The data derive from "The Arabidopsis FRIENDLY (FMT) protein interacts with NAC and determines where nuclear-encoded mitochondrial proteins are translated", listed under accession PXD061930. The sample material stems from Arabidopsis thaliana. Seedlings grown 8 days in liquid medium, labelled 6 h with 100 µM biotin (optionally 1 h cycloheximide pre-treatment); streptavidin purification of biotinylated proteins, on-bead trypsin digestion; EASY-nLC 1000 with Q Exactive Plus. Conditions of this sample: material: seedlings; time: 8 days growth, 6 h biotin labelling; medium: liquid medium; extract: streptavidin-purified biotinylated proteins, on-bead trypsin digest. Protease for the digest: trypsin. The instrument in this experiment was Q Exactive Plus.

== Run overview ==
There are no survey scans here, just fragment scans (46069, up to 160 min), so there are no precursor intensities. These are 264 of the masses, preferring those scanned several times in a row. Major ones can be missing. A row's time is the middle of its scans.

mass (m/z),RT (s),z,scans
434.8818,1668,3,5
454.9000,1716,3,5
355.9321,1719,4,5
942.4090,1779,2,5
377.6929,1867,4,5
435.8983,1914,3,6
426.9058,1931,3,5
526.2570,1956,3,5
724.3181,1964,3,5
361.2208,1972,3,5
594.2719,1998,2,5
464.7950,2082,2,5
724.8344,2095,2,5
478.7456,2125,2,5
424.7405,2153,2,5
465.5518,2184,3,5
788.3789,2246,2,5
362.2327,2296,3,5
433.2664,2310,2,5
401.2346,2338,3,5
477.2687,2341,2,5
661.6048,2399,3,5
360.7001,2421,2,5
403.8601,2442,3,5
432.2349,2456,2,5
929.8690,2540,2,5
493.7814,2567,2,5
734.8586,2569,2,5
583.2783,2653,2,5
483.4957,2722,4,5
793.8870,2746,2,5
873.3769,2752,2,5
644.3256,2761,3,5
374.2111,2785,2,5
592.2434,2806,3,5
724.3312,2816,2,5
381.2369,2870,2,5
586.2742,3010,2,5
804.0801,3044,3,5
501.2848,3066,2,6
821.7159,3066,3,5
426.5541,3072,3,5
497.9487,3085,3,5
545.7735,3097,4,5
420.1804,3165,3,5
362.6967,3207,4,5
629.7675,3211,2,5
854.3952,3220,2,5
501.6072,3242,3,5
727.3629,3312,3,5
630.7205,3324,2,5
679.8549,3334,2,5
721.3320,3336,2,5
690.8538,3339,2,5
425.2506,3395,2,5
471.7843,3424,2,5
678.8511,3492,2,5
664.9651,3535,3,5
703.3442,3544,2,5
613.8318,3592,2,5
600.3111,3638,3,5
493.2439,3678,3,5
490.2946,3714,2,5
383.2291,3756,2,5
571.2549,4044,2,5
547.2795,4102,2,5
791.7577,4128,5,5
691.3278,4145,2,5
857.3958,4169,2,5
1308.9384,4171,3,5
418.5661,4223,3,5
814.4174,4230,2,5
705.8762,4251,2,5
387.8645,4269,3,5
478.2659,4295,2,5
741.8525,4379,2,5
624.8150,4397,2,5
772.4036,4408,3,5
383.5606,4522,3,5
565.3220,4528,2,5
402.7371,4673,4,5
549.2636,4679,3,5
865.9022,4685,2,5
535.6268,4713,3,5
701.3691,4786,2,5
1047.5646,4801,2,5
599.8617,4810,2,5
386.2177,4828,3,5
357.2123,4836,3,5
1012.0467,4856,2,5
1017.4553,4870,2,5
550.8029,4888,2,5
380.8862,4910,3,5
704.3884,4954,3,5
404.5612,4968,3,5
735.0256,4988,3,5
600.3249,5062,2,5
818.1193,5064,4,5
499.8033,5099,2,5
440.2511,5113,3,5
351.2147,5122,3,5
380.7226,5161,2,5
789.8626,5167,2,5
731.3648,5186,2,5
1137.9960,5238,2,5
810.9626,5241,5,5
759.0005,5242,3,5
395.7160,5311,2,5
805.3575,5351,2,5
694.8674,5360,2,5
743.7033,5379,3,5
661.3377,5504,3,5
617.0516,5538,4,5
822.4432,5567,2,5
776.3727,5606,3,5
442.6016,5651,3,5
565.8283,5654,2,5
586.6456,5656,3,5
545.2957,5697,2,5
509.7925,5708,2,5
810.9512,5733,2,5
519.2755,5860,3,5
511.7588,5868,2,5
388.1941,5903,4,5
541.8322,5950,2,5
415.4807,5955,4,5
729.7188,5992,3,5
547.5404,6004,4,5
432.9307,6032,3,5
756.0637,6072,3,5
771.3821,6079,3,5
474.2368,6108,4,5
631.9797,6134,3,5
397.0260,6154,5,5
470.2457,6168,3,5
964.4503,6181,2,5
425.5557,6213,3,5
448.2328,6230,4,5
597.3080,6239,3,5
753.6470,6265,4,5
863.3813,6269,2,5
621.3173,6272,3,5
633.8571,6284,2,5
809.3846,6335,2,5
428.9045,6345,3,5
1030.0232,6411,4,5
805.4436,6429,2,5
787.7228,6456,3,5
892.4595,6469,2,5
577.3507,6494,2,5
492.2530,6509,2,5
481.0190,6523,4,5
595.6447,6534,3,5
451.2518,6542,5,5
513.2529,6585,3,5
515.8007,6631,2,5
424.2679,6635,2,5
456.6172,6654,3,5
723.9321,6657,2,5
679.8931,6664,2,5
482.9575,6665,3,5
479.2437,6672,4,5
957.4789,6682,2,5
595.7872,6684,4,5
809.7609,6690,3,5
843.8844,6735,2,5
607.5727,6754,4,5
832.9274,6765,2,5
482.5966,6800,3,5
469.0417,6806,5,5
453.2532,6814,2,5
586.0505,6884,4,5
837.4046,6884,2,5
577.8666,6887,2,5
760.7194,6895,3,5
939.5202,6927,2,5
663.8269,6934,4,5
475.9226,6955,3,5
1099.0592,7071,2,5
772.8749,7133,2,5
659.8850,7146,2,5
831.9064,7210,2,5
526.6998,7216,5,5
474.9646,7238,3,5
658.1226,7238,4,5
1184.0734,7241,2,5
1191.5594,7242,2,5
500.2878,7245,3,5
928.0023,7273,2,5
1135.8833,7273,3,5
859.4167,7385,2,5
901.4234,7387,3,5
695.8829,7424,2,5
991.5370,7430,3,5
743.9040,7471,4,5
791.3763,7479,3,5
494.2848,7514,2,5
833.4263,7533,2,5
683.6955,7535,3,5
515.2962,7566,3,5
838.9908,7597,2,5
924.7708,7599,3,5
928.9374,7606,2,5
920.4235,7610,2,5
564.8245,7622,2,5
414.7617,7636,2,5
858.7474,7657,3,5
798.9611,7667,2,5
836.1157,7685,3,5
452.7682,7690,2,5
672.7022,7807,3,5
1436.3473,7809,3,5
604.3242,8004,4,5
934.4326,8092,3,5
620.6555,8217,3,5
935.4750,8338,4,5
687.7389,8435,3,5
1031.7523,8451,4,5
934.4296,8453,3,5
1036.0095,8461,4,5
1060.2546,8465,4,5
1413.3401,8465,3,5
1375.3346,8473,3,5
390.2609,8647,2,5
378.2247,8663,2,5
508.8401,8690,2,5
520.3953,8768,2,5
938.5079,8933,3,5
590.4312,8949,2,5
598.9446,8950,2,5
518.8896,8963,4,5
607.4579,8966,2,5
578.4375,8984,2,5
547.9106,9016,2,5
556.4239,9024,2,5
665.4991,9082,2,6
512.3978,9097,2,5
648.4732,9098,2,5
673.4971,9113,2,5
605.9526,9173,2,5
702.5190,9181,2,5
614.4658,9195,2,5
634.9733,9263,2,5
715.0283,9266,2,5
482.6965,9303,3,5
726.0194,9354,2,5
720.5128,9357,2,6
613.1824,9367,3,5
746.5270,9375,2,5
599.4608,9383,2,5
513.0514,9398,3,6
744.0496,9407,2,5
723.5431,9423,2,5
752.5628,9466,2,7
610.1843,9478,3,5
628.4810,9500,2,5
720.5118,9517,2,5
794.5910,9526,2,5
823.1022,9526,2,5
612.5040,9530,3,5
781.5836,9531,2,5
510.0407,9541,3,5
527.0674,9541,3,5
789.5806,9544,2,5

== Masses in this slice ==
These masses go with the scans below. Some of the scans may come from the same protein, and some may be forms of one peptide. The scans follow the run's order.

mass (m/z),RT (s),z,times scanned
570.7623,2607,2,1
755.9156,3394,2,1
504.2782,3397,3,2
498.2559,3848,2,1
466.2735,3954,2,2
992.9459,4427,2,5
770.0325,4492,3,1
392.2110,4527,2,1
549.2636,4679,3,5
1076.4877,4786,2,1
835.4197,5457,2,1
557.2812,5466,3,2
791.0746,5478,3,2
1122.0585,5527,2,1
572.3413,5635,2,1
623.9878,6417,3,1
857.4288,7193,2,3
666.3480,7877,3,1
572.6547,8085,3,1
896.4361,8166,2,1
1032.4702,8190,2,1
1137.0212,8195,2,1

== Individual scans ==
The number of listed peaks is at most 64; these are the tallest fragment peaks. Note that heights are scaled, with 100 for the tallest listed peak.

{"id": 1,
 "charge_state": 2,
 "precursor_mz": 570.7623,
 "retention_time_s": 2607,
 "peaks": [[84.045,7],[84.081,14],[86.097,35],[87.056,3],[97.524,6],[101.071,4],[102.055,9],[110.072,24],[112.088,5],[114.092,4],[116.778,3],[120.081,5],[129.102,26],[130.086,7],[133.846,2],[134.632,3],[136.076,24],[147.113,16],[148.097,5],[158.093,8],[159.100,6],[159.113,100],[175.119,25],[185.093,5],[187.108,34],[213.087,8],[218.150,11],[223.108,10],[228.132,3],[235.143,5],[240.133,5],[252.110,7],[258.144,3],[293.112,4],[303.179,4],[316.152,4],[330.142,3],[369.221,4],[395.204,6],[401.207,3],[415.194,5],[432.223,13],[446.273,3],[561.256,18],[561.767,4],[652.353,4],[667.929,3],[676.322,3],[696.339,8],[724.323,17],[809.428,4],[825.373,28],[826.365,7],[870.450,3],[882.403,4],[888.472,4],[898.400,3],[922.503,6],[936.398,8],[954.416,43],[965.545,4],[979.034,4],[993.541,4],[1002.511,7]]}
Match: SVETYEQER (99%)
Protein: Uncharacterized protein At2g20950 (At2g20950, Q9SKR6)
Fragment annotation:
y1: 175.119
y3: 432.223
y4: 561.256
y5: 724.323
y6: 825.373
y7: 954.416
b2: 187.108
b3: 316.152
y1-NH3: 158.093
y3-NH3: 415.194
y7-H2O: 936.398
a2: 159.113
internal YE: 293.112
Imm-E-H2O: 84.045
Imm-Q: 101.071
Imm-E: 102.055
Imm-R-NH3: 112.088
Imm-Y: 136.076

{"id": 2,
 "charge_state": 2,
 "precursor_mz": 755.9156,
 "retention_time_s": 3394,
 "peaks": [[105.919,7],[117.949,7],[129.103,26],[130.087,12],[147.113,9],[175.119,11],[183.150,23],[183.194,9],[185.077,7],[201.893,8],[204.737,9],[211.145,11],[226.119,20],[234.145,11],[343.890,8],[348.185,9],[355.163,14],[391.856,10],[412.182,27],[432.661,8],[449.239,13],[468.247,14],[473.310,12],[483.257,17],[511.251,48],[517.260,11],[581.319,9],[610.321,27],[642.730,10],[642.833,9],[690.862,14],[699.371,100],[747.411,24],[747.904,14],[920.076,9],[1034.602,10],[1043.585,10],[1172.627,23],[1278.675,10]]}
Match: LPQEIERPVTNSK (99%)
Protein: Phragmoplastin DRP1E (DRP1E, Q9FNX5)
Fragment annotation:
y1: 147.113
y2: 234.145
y3: 348.185
y4: 449.239
y9: 1043.585
y10: 1172.627
y12²⁺: 699.371
b2: 211.145
b4: 468.247
y1-H2O: 129.103
y1-NH3: 130.087
y12-NH3²⁺: 690.862
a2: 183.150
internal PQ: 226.119
internal PQE: 355.163

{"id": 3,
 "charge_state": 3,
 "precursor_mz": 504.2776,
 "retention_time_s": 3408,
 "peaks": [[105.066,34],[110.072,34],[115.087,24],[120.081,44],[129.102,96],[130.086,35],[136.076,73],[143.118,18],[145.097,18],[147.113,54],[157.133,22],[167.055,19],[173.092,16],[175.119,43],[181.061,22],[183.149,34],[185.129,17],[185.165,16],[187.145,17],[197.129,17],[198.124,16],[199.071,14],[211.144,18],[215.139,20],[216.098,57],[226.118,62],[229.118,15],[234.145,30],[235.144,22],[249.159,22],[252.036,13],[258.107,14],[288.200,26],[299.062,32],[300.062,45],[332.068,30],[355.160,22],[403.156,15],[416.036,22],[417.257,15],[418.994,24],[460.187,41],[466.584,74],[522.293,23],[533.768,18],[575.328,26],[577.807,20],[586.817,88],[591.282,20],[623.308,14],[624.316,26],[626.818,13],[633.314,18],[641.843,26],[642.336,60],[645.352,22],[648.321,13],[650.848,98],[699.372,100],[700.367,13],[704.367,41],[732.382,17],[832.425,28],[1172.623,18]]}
Same neutral mass as scan 2, in a different charge state and at about the same time. Shared peaks include that scan's b2, y1, y2, y10 and y12²⁺.
Match: LPQEIERPVTNSK (99%)
Protein: Phragmoplastin DRP1E (DRP1E, Q9FNX5)
Fragment annotation:
y1: 147.113
y2: 234.145
y6: 645.352
y9²⁺: 522.293
y10: 1172.623
y10²⁺: 586.817
y11²⁺: 650.848
y12²⁺: 699.372
y12³⁺: 466.584
b2: 211.144
y1-H2O: 129.102
y1-NH3: 130.086
y10-H2O²⁺: 577.807
y11-H2O²⁺: 641.843
y11-NH3²⁺: 642.336
a2: 183.149
internal PQE: 355.160

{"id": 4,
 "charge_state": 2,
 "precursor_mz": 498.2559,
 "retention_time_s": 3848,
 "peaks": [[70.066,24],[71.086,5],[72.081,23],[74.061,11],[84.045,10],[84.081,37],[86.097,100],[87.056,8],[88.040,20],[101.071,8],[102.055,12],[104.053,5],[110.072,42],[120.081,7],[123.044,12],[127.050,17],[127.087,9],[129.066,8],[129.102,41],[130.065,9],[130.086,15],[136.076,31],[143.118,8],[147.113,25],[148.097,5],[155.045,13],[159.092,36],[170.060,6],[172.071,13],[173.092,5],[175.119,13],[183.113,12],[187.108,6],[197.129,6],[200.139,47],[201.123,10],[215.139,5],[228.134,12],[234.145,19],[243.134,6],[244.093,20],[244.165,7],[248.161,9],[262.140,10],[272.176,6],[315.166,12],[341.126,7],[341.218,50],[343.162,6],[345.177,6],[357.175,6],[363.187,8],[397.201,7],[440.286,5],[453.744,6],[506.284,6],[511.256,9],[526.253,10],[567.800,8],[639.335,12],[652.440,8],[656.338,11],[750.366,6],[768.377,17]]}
Match: NLELYESK (99%)
Protein: Uncharacterized protein At2g20950 (At2g20950, Q9SKR6)
Fragment annotation:
y1: 147.113
y2: 234.145
y3: 363.187
y4: 526.253
y5: 639.335
y6: 768.377
b2: 228.134
b3: 357.175
y1-H2O: 129.102
y1-NH3: 130.086
y3-H2O: 345.177
y6-H2O: 750.366
a1: 87.056
a2: 200.139
Imm-E-H2O: 84.045
Imm-K-NH3: 84.081
Imm-L/I: 86.097
Imm-E: 102.055
Imm-Y: 136.076

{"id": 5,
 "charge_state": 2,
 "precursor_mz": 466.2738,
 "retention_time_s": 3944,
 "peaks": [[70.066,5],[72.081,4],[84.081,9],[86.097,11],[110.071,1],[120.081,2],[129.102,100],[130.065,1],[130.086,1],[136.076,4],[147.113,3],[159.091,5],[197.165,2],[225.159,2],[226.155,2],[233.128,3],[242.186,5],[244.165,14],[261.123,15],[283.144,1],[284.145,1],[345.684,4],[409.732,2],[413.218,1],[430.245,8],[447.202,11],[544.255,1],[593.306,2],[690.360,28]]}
Match: LKPYWPK (90%)
Protein: Hsp70-Hsp90 organizing protein 1 (HOP1, Q9LNB6)
Fragment annotation:
y1: 147.113
y2: 244.165
y3: 430.245
y4: 593.306
y5: 690.360
y5²⁺: 345.684
y6²⁺: 409.732
b2: 242.186
y1-H2O: 129.102
y1-NH3: 130.086
y2-H2O: 226.155
y3-NH3: 413.218
b2-NH3: 225.159
internal PYW: 447.202
internal PYWP: 544.255
Imm-P: 70.066
Imm-K-NH3: 84.081
Imm-L/I: 86.097
Imm-Y: 136.076
Imm-W: 159.091

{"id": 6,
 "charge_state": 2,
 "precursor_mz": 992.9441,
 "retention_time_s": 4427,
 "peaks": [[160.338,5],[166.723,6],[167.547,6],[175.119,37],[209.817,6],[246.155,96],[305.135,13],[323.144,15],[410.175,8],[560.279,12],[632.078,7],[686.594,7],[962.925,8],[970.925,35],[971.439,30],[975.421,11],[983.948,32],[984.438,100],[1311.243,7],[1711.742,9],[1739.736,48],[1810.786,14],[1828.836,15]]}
Match: no confident match

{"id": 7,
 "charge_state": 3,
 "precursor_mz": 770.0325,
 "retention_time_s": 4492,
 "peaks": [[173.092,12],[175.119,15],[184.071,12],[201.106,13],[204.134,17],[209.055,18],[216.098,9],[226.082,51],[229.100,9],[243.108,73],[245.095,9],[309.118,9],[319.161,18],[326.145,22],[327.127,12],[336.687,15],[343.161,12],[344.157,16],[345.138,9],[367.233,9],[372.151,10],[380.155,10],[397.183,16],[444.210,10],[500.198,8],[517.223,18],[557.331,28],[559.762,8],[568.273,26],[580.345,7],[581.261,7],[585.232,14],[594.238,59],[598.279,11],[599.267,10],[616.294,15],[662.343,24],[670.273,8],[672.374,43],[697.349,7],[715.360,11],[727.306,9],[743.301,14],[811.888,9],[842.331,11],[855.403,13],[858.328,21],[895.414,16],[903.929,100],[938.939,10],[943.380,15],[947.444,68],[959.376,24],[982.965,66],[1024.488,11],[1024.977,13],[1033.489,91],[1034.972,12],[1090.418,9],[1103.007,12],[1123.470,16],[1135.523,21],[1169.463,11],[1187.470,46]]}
Match: NQTASPSSATLDQYGDGHFRR (90%)
Protein: Phragmoplastin DRP1E (DRP1E, Q9FNX5)
Fragment annotation:
y1: 175.119
y5: 672.374
y5²⁺: 336.687
y9²⁺: 568.273
y14²⁺: 811.888
y15²⁺: 855.403
y16²⁺: 903.929
y17²⁺: 947.444
y18²⁺: 982.965
y19²⁺: 1033.489
b2: 243.108
b3: 344.157
y9-NH3²⁺: 559.762
y16-NH3²⁺: 895.414
y17-NH3²⁺: 938.939
y19-H2O²⁺: 1024.488
y19-NH3²⁺: 1024.977
b2-NH3: 226.082
b3-H2O: 326.145
b3-NH3: 327.127
b4-H2O: 397.183
internal TA: 173.092
internal ASPS: 343.161
internal PSSAT: 444.210

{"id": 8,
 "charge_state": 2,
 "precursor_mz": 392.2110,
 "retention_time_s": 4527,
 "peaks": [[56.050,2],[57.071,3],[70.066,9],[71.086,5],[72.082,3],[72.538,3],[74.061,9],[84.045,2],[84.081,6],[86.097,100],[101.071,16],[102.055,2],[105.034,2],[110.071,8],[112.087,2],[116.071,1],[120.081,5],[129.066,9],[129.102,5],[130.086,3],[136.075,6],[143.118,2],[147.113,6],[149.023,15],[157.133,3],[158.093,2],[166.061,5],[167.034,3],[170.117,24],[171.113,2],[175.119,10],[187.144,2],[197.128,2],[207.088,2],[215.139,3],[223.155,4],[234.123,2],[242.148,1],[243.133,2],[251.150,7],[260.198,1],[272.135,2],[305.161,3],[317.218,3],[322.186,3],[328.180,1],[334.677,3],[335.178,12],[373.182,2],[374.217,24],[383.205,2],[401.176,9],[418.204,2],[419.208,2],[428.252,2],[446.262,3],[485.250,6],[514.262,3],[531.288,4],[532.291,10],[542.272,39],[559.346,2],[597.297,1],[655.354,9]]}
Match: GALGYFR (95%)
Protein: Phragmoplastin DRP1E (DRP1E, Q9FNX5)
Fragment annotation:
y1: 175.119
y2: 322.186
y3: 485.250
y4: 542.272
y5: 655.354
y5²⁺: 328.180
b2: 129.066
b3: 242.148
y1-NH3: 158.093
y2-NH3: 305.161
a2: 101.071
parent-H2O²⁺: 383.205
internal LG-CO: 143.118
internal LG: 171.113
Imm-L/I: 86.097
Imm-R-NH3: 112.087
Imm-F: 120.081
Imm-Y: 136.075

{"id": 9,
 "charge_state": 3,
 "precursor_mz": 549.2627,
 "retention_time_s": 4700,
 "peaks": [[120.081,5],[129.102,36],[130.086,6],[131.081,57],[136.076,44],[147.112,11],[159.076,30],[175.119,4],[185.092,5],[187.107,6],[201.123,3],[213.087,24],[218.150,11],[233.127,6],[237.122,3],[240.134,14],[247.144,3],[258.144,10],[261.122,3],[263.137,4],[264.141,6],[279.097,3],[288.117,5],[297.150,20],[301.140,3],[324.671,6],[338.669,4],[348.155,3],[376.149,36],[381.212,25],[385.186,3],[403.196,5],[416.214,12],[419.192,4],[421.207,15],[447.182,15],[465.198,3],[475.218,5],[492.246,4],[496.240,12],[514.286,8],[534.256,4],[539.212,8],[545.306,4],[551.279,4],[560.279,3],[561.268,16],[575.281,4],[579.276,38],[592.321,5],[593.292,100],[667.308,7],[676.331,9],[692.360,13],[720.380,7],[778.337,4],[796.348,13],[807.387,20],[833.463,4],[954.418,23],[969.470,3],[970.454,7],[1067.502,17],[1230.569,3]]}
Match: YQITSVETYEQER (35%); alternatively EFEGLTNM(ox)VLDYAK (15%)
The fragments do not clearly separate these candidates.
Protein: Uncharacterized protein At2g20950 (At2g20950, Q9SKR6), if the peptide is right
Fragment annotation, assuming the first:
y1: 175.119
y4: 561.268
y7: 954.418
b5: 593.292
b6: 692.360
b5-H2O: 575.281
b9-H2O: 1067.502
Imm-Y: 136.076

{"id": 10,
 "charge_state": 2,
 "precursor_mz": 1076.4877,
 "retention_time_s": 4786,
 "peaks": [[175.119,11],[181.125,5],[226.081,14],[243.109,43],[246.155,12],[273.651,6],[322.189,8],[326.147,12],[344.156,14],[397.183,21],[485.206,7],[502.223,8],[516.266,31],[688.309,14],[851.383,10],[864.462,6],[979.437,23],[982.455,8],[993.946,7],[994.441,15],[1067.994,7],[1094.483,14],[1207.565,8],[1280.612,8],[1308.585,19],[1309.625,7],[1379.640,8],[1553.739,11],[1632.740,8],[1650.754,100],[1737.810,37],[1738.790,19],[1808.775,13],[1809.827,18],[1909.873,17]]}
Relative to scan 7, this peptide measures about 156.11 Da lighter. Shared peaks include scan 7's b2, b3 and y1. Moved by the same mass: that scan's y5 to 516.266 (y4 here).
Match: NQTASPSSATLDQYGDGHFR (99%)
Protein: Phragmoplastin DRP1E (DRP1E, Q9FNX5)
Fragment annotation:
y1: 175.119
y2: 322.189
y4: 516.266
y6: 688.309
y7: 851.383
y8: 979.437
y9: 1094.483
y10: 1207.565
y11: 1308.585
y12: 1379.640
y15: 1650.754
y16: 1737.810
y18: 1909.873
b2: 243.109
b3: 344.156
b5: 502.223
y15-H2O: 1632.740
b2-NH3: 226.081
b3-H2O: 326.147
b4-H2O: 397.183
b5-NH3: 485.206
parent-NH3²⁺: 1067.994

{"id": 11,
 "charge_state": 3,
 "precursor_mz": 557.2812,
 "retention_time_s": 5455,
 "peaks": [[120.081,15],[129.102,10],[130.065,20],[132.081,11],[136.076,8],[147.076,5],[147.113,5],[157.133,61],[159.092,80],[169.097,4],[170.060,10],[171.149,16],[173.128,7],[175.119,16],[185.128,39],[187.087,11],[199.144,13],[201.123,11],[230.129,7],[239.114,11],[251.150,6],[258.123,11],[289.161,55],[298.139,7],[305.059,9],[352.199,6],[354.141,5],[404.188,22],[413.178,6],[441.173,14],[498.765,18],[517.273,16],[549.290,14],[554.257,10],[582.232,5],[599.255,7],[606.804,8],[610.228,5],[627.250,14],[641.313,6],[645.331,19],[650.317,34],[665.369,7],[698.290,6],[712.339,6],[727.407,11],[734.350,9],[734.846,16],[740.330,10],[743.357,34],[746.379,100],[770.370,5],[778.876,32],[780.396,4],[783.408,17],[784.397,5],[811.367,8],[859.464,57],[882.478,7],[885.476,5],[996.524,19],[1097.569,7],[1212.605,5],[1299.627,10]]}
Match: IAWSDTHITQIDGGR (99%)
Protein: Probable xyloglucan endotransglucosylase/hydrolase protein 7 (XTH7, Q8LER3)
Fragment annotation:
y1: 175.119
y3: 289.161
y4: 404.188
y5: 517.273
y6: 645.331
y7: 746.379
y8: 859.464
y9: 996.524
y9²⁺: 498.765
y10: 1097.569
y10²⁺: 549.290
y11: 1212.605
y11²⁺: 606.804
y12: 1299.627
y12²⁺: 650.317
y13²⁺: 743.357
y14²⁺: 778.876
b2: 185.128
b7: 811.367
y12-H2O²⁺: 641.313
y13-H2O²⁺: 734.350
y13-NH3²⁺: 734.846
y14-NH3²⁺: 770.370
a2: 157.133
internal AW-CO: 230.129
internal TH: 239.114
internal HI: 251.150
internal AW: 258.123
internal THI: 352.199
internal DTH: 354.141
internal SDTH: 441.173
Imm-W: 159.092

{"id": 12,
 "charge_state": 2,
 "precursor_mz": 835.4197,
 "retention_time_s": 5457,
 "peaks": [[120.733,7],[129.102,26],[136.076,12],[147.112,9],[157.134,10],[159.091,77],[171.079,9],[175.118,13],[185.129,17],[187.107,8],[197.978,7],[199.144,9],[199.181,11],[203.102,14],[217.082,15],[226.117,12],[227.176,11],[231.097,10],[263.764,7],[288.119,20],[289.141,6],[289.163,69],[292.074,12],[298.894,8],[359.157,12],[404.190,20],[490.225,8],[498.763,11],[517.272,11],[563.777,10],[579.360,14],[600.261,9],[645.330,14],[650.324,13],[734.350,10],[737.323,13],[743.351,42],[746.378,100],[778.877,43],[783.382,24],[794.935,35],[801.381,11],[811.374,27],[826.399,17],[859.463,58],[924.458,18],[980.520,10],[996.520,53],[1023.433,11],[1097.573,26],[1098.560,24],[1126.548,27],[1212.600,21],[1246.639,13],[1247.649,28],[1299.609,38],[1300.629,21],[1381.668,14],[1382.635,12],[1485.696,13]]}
Same neutral mass as scan 11, in a different charge state and at about the same time. The peaks in common include scan 11's y9, y9²⁺, y10, y11, y12, y12²⁺, y13²⁺ and y14²⁺.
Match: IAWSDTHITQIDGGR (99%)
Protein: Probable xyloglucan endotransglucosylase/hydrolase protein 7 (XTH7, Q8LER3)
Fragment annotation:
y1: 175.118
y3: 289.163
y4: 404.190
y5: 517.272
y6: 645.330
y7: 746.378
y8: 859.463
y9: 996.520
y9²⁺: 498.763
y10: 1097.573
y11: 1212.600
y12: 1299.609
y12²⁺: 650.324
y13: 1485.696
y13²⁺: 743.351
y14²⁺: 778.877
b2: 185.129
b7: 811.374
b8: 924.458
b12: 1381.668
y13-H2O²⁺: 734.350
a2: 157.134
a7: 783.382
parent-H2O²⁺: 826.399
internal DT: 217.082
Imm-W: 159.091

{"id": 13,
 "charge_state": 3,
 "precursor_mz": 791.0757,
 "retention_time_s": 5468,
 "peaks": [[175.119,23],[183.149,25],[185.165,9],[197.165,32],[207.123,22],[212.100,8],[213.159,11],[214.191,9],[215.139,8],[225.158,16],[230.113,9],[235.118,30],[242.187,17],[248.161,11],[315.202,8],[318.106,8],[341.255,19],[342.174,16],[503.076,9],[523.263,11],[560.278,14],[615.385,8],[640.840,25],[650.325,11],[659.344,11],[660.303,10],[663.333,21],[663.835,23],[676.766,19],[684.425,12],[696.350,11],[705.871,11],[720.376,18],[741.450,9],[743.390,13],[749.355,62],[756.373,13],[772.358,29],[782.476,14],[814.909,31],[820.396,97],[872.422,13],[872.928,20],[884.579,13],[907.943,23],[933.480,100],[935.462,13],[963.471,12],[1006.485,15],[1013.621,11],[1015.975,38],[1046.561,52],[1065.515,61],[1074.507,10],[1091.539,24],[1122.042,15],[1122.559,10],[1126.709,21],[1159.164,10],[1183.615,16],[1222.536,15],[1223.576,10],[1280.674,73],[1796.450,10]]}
Match: KIVSEADGYQPHLIAPEQGYR (99%)
Protein: Phragmoplastin DRP1E (DRP1E, Q9FNX5)
Fragment annotation:
y1: 175.119
y4: 523.263
y6: 749.355
y7: 820.396
y8: 933.480
y9: 1046.561
y10: 1183.615
y11: 1280.674
y11²⁺: 640.840
y14²⁺: 814.909
y15²⁺: 872.422
y16²⁺: 907.943
y18²⁺: 1015.975
y19²⁺: 1065.515
y20²⁺: 1122.042
b2: 242.187
b3: 341.255
b7: 743.390
b9: 963.471
b10: 1091.539
b12²⁺: 663.333
y12-NH3²⁺: 696.350
b2-NH3: 225.158
b10-NH3: 1074.507
a2: 214.191
internal IV-CO: 185.165
internal PH-CO: 207.123
internal IV: 213.159
internal PH: 235.118
b12²⁺ isotope: 663.835
y15²⁺ isotope: 872.928

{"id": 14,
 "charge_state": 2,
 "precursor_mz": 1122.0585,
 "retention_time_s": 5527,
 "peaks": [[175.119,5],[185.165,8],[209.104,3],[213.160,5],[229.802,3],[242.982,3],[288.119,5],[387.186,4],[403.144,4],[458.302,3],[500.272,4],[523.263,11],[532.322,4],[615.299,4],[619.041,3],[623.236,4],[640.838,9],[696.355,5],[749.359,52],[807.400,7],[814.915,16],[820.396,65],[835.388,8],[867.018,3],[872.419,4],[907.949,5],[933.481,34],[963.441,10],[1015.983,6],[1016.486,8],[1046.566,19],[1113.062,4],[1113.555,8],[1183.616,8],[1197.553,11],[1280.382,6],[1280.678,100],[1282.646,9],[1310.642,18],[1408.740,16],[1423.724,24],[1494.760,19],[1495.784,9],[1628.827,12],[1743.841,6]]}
Compared with scan 13, the neutral mass is about 128.10 Da lighter. Recurring here: scan 13's y9, y10, y11, y11²⁺, y14²⁺, y15²⁺, y16²⁺ and y18²⁺. Shifted by that mass: scan 13's b7 to 615.299 (b6 here), b10 to 963.441 (b9 here).
Match: IVSEADGYQPHLIAPEQGYR (99%)
Protein: Phragmoplastin DRP1E (DRP1E, Q9FNX5)
Fragment annotation:
y1: 175.119
y4: 523.263
y6: 749.359
y7: 820.396
y8: 933.481
y9: 1046.566
y10: 1183.616
y11: 1280.678
y11²⁺: 640.838
y12: 1408.740
y14: 1628.827
y14²⁺: 814.915
y15: 1743.841
y15²⁺: 872.419
y16²⁺: 907.949
y18²⁺: 1015.983
b2: 213.160
b5: 500.272
b6: 615.299
b8: 835.388
b9: 963.441
b11: 1197.553
b12: 1310.642
b13: 1423.724
b14: 1494.760
y12-NH3²⁺: 696.355
a2: 185.165
a12: 1282.646
parent-H2O²⁺: 1113.062
parent-NH3²⁺: 1113.555
internal SEA: 288.119
internal VSEA: 387.186
internal SEAD: 403.144
internal PHLIA: 532.322
y18²⁺ isotope: 1016.486

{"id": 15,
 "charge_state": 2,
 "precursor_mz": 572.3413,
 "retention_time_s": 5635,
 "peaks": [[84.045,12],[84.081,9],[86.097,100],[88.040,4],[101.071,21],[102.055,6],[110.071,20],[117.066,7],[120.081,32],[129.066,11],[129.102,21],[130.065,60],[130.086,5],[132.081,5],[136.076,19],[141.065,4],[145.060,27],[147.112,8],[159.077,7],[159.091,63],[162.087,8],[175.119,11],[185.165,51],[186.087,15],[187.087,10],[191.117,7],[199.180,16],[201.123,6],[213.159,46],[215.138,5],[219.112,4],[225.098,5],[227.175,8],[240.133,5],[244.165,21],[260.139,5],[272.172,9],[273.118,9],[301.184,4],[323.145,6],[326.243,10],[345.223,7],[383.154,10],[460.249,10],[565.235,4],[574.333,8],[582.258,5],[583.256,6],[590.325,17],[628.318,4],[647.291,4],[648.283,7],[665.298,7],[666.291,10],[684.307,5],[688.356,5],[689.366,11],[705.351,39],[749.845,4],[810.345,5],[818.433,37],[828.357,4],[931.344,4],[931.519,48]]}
Match: VIILDSIQSR (99%)
Protein: AT3g25550/MWL2_17 (At3g25545, Q9LSU9)
Fragment annotation:
y1: 175.119
y5: 590.325
y6: 705.351
y7: 818.433
y8: 931.519
b2: 213.159
b3: 326.243
a2: 185.165
Imm-Q-NH3: 84.045
Imm-L/I: 86.097
Imm-D: 88.040
Imm-Q: 101.071

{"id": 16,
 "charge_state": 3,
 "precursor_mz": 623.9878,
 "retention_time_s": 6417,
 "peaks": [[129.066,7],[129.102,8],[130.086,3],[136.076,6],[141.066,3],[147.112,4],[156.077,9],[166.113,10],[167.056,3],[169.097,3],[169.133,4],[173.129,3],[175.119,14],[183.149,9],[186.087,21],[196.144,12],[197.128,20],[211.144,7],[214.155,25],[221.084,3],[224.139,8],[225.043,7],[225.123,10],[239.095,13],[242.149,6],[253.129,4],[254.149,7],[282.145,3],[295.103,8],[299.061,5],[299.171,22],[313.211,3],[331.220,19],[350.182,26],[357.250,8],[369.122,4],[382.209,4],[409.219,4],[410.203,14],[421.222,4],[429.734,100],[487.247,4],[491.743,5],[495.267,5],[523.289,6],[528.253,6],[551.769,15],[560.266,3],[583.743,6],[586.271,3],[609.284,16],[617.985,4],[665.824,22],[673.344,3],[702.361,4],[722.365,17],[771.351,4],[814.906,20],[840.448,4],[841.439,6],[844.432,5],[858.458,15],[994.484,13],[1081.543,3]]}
Match: QLGQLLDEDPALMDRR (99%)
Protein: Phragmoplastin DRP1E (DRP1E, Q9FNX5)
Fragment annotation:
y1: 175.119
y2: 331.220
y2²⁺: 166.113
y7: 858.458
y7²⁺: 429.734
y8²⁺: 487.247
y9²⁺: 551.769
y10²⁺: 609.284
y11²⁺: 665.824
y12²⁺: 722.365
y14²⁺: 814.906
b2: 242.149
b3: 299.171
y2-H2O: 313.211
y4-NH3: 560.266
y5-NH3: 673.344
y7-H2O: 840.448
y7-NH3: 841.439
y7-NH3²⁺: 421.222
b2-H2O: 224.139
b2-NH3: 225.123
b3-NH3: 282.145
b4-H2O: 409.219
b4-NH3: 410.203
b5-NH3: 523.289
b9-H2O: 994.484
a2: 214.155
parent-H2O³⁺: 617.985
internal PA: 169.097
internal GQ: 186.087

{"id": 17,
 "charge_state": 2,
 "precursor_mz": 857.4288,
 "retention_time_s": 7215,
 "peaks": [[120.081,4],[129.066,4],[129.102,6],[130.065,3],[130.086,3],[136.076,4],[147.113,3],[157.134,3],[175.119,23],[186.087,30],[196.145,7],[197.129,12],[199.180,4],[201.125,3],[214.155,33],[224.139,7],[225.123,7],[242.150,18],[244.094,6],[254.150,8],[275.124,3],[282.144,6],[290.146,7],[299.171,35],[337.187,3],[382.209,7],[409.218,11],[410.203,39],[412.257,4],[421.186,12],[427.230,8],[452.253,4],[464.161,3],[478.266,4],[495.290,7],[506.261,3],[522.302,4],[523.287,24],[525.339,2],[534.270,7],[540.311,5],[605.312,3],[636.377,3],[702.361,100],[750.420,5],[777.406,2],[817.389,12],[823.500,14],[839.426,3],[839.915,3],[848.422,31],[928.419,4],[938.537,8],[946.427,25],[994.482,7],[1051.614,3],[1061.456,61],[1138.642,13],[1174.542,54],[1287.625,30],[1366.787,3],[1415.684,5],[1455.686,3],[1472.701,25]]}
Against scan 16, the neutral mass is about 156.10 Da lighter. The peaks in common include scan 16's b2, b3 and y1. Moved by the same mass: scan 16's y7 to 702.361 (y6 here).
Match: QLGQLLDEDPALMDR (99%)
Protein: Phragmoplastin DRP1E (DRP1E, Q9FNX5)
Fragment annotation:
y1: 175.119
y2: 290.146
y3: 421.186
y4: 534.270
y5: 605.312
y6: 702.361
y7: 817.389
y8: 946.427
y9: 1061.456
y10: 1174.542
y11: 1287.625
y12: 1415.684
y13: 1472.701
b2: 242.150
b3: 299.171
b4: 427.230
b5: 540.311
y8-H2O: 928.419
y13-NH3: 1455.686
b2-H2O: 224.139
b2-NH3: 225.123
b3-NH3: 282.144
b4-H2O: 409.218
b4-NH3: 410.203
b5-H2O: 522.302
b5-NH3: 523.287
b6-NH3: 636.377
b7-H2O: 750.420
b9-H2O: 994.482
a2: 214.155
parent-H2O²⁺: 848.422
internal GQ: 186.087
internal LGQL: 412.257

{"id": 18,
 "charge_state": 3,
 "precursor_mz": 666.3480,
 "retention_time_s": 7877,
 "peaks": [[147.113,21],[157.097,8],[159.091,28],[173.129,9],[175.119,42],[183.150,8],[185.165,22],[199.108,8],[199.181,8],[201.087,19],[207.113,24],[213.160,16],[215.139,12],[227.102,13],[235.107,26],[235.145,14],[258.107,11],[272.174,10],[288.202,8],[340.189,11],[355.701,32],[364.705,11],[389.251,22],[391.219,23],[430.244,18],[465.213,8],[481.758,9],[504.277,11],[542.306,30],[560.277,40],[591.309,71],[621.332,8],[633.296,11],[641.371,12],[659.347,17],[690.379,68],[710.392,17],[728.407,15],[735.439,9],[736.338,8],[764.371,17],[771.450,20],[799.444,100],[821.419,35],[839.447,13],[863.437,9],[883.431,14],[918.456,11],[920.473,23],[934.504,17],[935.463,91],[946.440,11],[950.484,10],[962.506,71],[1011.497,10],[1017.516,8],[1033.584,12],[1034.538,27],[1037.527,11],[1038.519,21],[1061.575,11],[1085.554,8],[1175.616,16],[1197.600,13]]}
Match: RIASNVSAYVNMVSDTLR at M+1 (99%)
Protein: Phragmoplastin DRP1E (DRP1E, Q9FNX5)
Fragment annotation:
y1: 175.119
y2: 288.202
y3: 389.251
y4: 504.277
y5: 591.309
y6: 690.379
y7: 821.419
y8: 935.463
y9: 1034.538
y10: 1197.600
y17²⁺: 920.473
b5: 542.306
b6: 641.371
b7: 728.407
b7²⁺: 364.705
b8: 799.444
b9: 962.506
b9²⁺: 481.758
b10: 1061.575
b11: 1175.616
y9-NH3: 1017.516
b7-H2O: 710.392
b7-H2O²⁺: 355.701
b8-H2O²⁺: 391.219
a8: 771.450
a10: 1033.584
internal AY-CO: 207.113
internal TL: 215.139
internal AY: 235.107

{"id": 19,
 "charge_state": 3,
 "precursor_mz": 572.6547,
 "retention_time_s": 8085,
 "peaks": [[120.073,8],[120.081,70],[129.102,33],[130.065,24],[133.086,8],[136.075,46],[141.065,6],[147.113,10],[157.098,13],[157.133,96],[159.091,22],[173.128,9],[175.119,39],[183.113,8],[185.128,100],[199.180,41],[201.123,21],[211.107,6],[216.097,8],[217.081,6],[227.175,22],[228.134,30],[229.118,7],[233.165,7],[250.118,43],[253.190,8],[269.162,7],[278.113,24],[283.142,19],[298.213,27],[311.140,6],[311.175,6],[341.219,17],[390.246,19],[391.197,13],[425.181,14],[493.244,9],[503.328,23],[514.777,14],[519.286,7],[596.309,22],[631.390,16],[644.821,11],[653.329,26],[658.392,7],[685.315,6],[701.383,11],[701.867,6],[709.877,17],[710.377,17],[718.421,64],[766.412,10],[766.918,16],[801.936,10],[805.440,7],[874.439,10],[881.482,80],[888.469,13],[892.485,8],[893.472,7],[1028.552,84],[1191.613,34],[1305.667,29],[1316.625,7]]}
Match: LALLNYFYSQISKR (99%)
Protein: Phragmoplastin DRP1E (DRP1E, Q9FNX5)
Fragment annotation:
y1: 175.119
y3: 390.246
y4: 503.328
y5: 631.390
y6: 718.421
y7: 881.482
y8: 1028.552
y8²⁺: 514.777
y9: 1191.613
y9²⁺: 596.309
y10: 1305.667
y10²⁺: 653.329
y11²⁺: 709.877
y12²⁺: 766.412
y13²⁺: 801.936
b2: 185.128
b3: 298.213
y10-NH3²⁺: 644.821
a2: 157.133
internal IS-CO: 173.128
internal IS-H2O: 183.113
internal LL-CO: 199.180
internal IS: 201.123
internal SQ: 216.097
internal LL: 227.175
internal LN: 228.134
internal NY-CO: 250.118
internal NY: 278.113
internal YF-CO: 283.142
internal YF: 311.140
internal LLN: 341.219
internal LNY: 391.197
internal NYF: 425.181
Imm-F: 120.081
Imm-Y: 136.075
y11²⁺ isotope: 710.377
y12²⁺ isotope: 766.918

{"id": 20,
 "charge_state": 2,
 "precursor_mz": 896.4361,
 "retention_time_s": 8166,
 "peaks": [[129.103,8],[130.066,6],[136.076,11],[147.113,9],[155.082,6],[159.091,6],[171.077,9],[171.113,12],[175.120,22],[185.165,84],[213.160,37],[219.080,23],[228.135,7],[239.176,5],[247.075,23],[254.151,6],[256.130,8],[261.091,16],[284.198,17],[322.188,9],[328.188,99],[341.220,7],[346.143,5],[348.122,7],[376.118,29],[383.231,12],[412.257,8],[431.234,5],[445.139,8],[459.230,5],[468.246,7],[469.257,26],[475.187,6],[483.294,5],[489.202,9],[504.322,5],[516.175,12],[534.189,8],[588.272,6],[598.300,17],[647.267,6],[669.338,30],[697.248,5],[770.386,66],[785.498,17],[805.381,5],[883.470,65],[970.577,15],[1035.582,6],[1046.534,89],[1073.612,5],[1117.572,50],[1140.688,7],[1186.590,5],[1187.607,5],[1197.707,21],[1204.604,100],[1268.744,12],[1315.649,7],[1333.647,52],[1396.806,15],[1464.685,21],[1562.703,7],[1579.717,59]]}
Match: LVDMESAYLTAEFFR (99%)
Protein: Phragmoplastin DRP1E (DRP1E, Q9FNX5)
Fragment annotation:
y1: 175.120
y2: 322.188
y3: 469.257
y4: 598.300
y5: 669.338
y6: 770.386
y7: 883.470
y8: 1046.534
y9: 1117.572
y10: 1204.604
y11: 1333.647
y12: 1464.685
y13: 1579.717
b2: 213.160
b3: 328.188
b4: 459.230
b5: 588.272
y10-H2O: 1186.590
a2: 185.165
a4: 431.234
internal DM-CO: 219.080
internal DM: 247.075
internal ME: 261.091
internal VDM: 346.143
internal MES: 348.122
internal DME: 376.118
internal VDME: 475.187
Imm-Y: 136.076

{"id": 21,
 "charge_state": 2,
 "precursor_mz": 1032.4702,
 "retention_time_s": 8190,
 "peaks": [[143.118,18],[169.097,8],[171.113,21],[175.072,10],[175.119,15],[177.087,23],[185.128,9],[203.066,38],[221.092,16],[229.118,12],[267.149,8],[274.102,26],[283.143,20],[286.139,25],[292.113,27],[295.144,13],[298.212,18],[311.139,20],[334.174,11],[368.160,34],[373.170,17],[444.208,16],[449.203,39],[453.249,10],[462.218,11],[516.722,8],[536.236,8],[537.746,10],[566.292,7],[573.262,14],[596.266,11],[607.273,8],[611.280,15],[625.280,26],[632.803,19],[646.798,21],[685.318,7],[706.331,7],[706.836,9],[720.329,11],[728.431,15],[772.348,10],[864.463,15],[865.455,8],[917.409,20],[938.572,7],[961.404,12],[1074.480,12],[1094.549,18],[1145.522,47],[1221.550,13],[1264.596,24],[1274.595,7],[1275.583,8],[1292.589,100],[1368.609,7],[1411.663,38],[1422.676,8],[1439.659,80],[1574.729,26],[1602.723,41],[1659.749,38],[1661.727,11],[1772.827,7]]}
Match: APTNDRFDDLFFYGIDSA (99%)
Protein: Thiohydroximate-O-sulfate sulfur/sulfate-lyase (nitrile-forming) NSP1 (NSP1, Q9SDM9) (or a close relative)
Fragment annotation:
y2: 177.087
y3: 292.113
y5: 462.218
y6: 625.280
y7: 772.348
b2: 169.097
b8: 917.409
b9²⁺: 516.722
b10: 1145.522
b10²⁺: 573.262
b11: 1292.589
b11²⁺: 646.798
b12: 1439.659
b12²⁺: 720.329
b13: 1602.723
b14: 1659.749
b15: 1772.827
y3-H2O: 274.102
y5-H2O: 444.208
y6-H2O: 607.273
a11: 1264.596
a12: 1411.663
a13: 1574.729
internal GI-CO: 143.118
internal GI: 171.113
internal DS-CO: 175.072
internal DS: 203.066
internal YG: 221.092
internal DL: 229.118
internal FF-CO: 267.149
internal FY-CO: 283.143
internal GID: 286.139
internal FF: 295.144
internal FY: 311.139
internal YGI: 334.174
internal FYG: 368.160
internal GIDS: 373.170
internal YGID: 449.203

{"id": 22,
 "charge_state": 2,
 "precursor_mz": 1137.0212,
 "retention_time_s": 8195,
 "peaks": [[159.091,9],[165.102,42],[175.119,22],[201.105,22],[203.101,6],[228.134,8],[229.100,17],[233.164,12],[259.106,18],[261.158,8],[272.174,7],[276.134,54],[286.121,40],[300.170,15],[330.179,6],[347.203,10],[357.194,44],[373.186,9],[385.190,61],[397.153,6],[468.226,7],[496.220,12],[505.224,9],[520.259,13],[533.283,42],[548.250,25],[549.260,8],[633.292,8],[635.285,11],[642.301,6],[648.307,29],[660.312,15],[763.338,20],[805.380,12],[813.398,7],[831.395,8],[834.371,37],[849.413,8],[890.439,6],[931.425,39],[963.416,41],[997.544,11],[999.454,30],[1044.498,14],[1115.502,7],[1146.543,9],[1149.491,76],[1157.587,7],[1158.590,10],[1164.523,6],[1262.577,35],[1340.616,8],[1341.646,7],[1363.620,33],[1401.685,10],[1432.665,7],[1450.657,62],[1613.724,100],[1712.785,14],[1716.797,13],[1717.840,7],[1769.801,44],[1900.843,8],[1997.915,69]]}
Match: FQPMGVYSTLWEADDWATR (99%)
Protein: Probable xyloglucan endotransglucosylase/hydrolase protein 7 (XTH7, Q8LER3)
Fragment annotation:
y1: 175.119
y3: 347.203
y4: 533.283
y5: 648.307
y6: 763.338
y7: 834.371
y8: 963.416
y9: 1149.491
y10: 1262.577
y11: 1363.620
y12: 1450.657
y13: 1613.724
y14: 1712.785
y15: 1769.801
y16: 1900.843
y17: 1997.915
y17²⁺: 999.454
b2: 276.134
b3: 373.186
b6: 660.312
y3-NH3: 330.179
b2-NH3: 259.106
b6-H2O: 642.301
internal PM-CO: 201.105
internal PM: 229.100
internal LW-CO: 272.174
internal PMG: 286.121
internal LW: 300.170
internal PMGV: 385.190
internal PMGVY: 548.250
internal PMGVYS: 635.285
Imm-W: 159.091

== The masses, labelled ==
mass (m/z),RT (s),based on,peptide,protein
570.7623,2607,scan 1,SVETYEQER,Uncharacterized protein At2g20950 (Q9SKR6)
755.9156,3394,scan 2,LPQEIERPVTNSK,DRP1E
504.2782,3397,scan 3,LPQEIERPVTNSK,DRP1E
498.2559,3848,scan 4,NLELYESK,Uncharacterized protein At2g20950 (Q9SKR6)
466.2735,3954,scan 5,LKPYWPK,HOP1
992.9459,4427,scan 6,no label,-
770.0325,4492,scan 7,NQTASPSSATLDQYGDGHFRR,DRP1E
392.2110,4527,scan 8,GALGYFR,DRP1E
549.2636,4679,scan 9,YQITSVETYEQER (only a guess),"Uncharacterized protein At2g20950 (Q9SKR6), if the peptide is right"
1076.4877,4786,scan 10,NQTASPSSATLDQYGDGHFR,DRP1E
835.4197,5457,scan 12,IAWSDTHITQIDGGR,XTH7
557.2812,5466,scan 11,IAWSDTHITQIDGGR,XTH7
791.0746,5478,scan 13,KIVSEADGYQPHLIAPEQGYR,DRP1E
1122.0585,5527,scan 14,IVSEADGYQPHLIAPEQGYR,DRP1E
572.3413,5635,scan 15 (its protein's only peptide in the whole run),VIILDSIQSR,AT3g25550/MWL2_17 (Q9LSU9) (rests on one peptide)
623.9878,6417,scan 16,QLGQLLDEDPALMDRR,DRP1E
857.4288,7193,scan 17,QLGQLLDEDPALMDR,DRP1E
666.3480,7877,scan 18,RIASNVSAYVNMVSDTLR at M+1,DRP1E
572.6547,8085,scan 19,LALLNYFYSQISKR,DRP1E
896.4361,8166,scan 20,LVDMESAYLTAEFFR,DRP1E
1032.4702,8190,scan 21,APTNDRFDDLFFYGIDSA,NSP1 (or a close relative)
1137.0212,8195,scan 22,FQPMGVYSTLWEADDWATR,XTH7

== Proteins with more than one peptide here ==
- Scans 1 and 4: 2 peptides of Uncharacterized protein At2g20950 (At2g20950, Q9SKR6). These scans cover residues 380-388 and 593-600 of its 657 residues. Scan 9 may belong here too.
- Scans 2, 3, 7, 8, 10, 13, 14, 16, 17, 18, 19 and 20: 11 peptides of Phragmoplastin DRP1E (DRP1E, Q9FNX5). These scans cover residues 394-414, 419-425, 485-499, 501-551, 568-581 and 585-600 of its 624 residues.
- Scans 11, 12 and 22: 2 peptides of Probable xyloglucan endotransglucosylase/hydrolase protein 7 (XTH7, Q8LER3). These scans cover residues 40-54 and 188-206 of its 293 residues.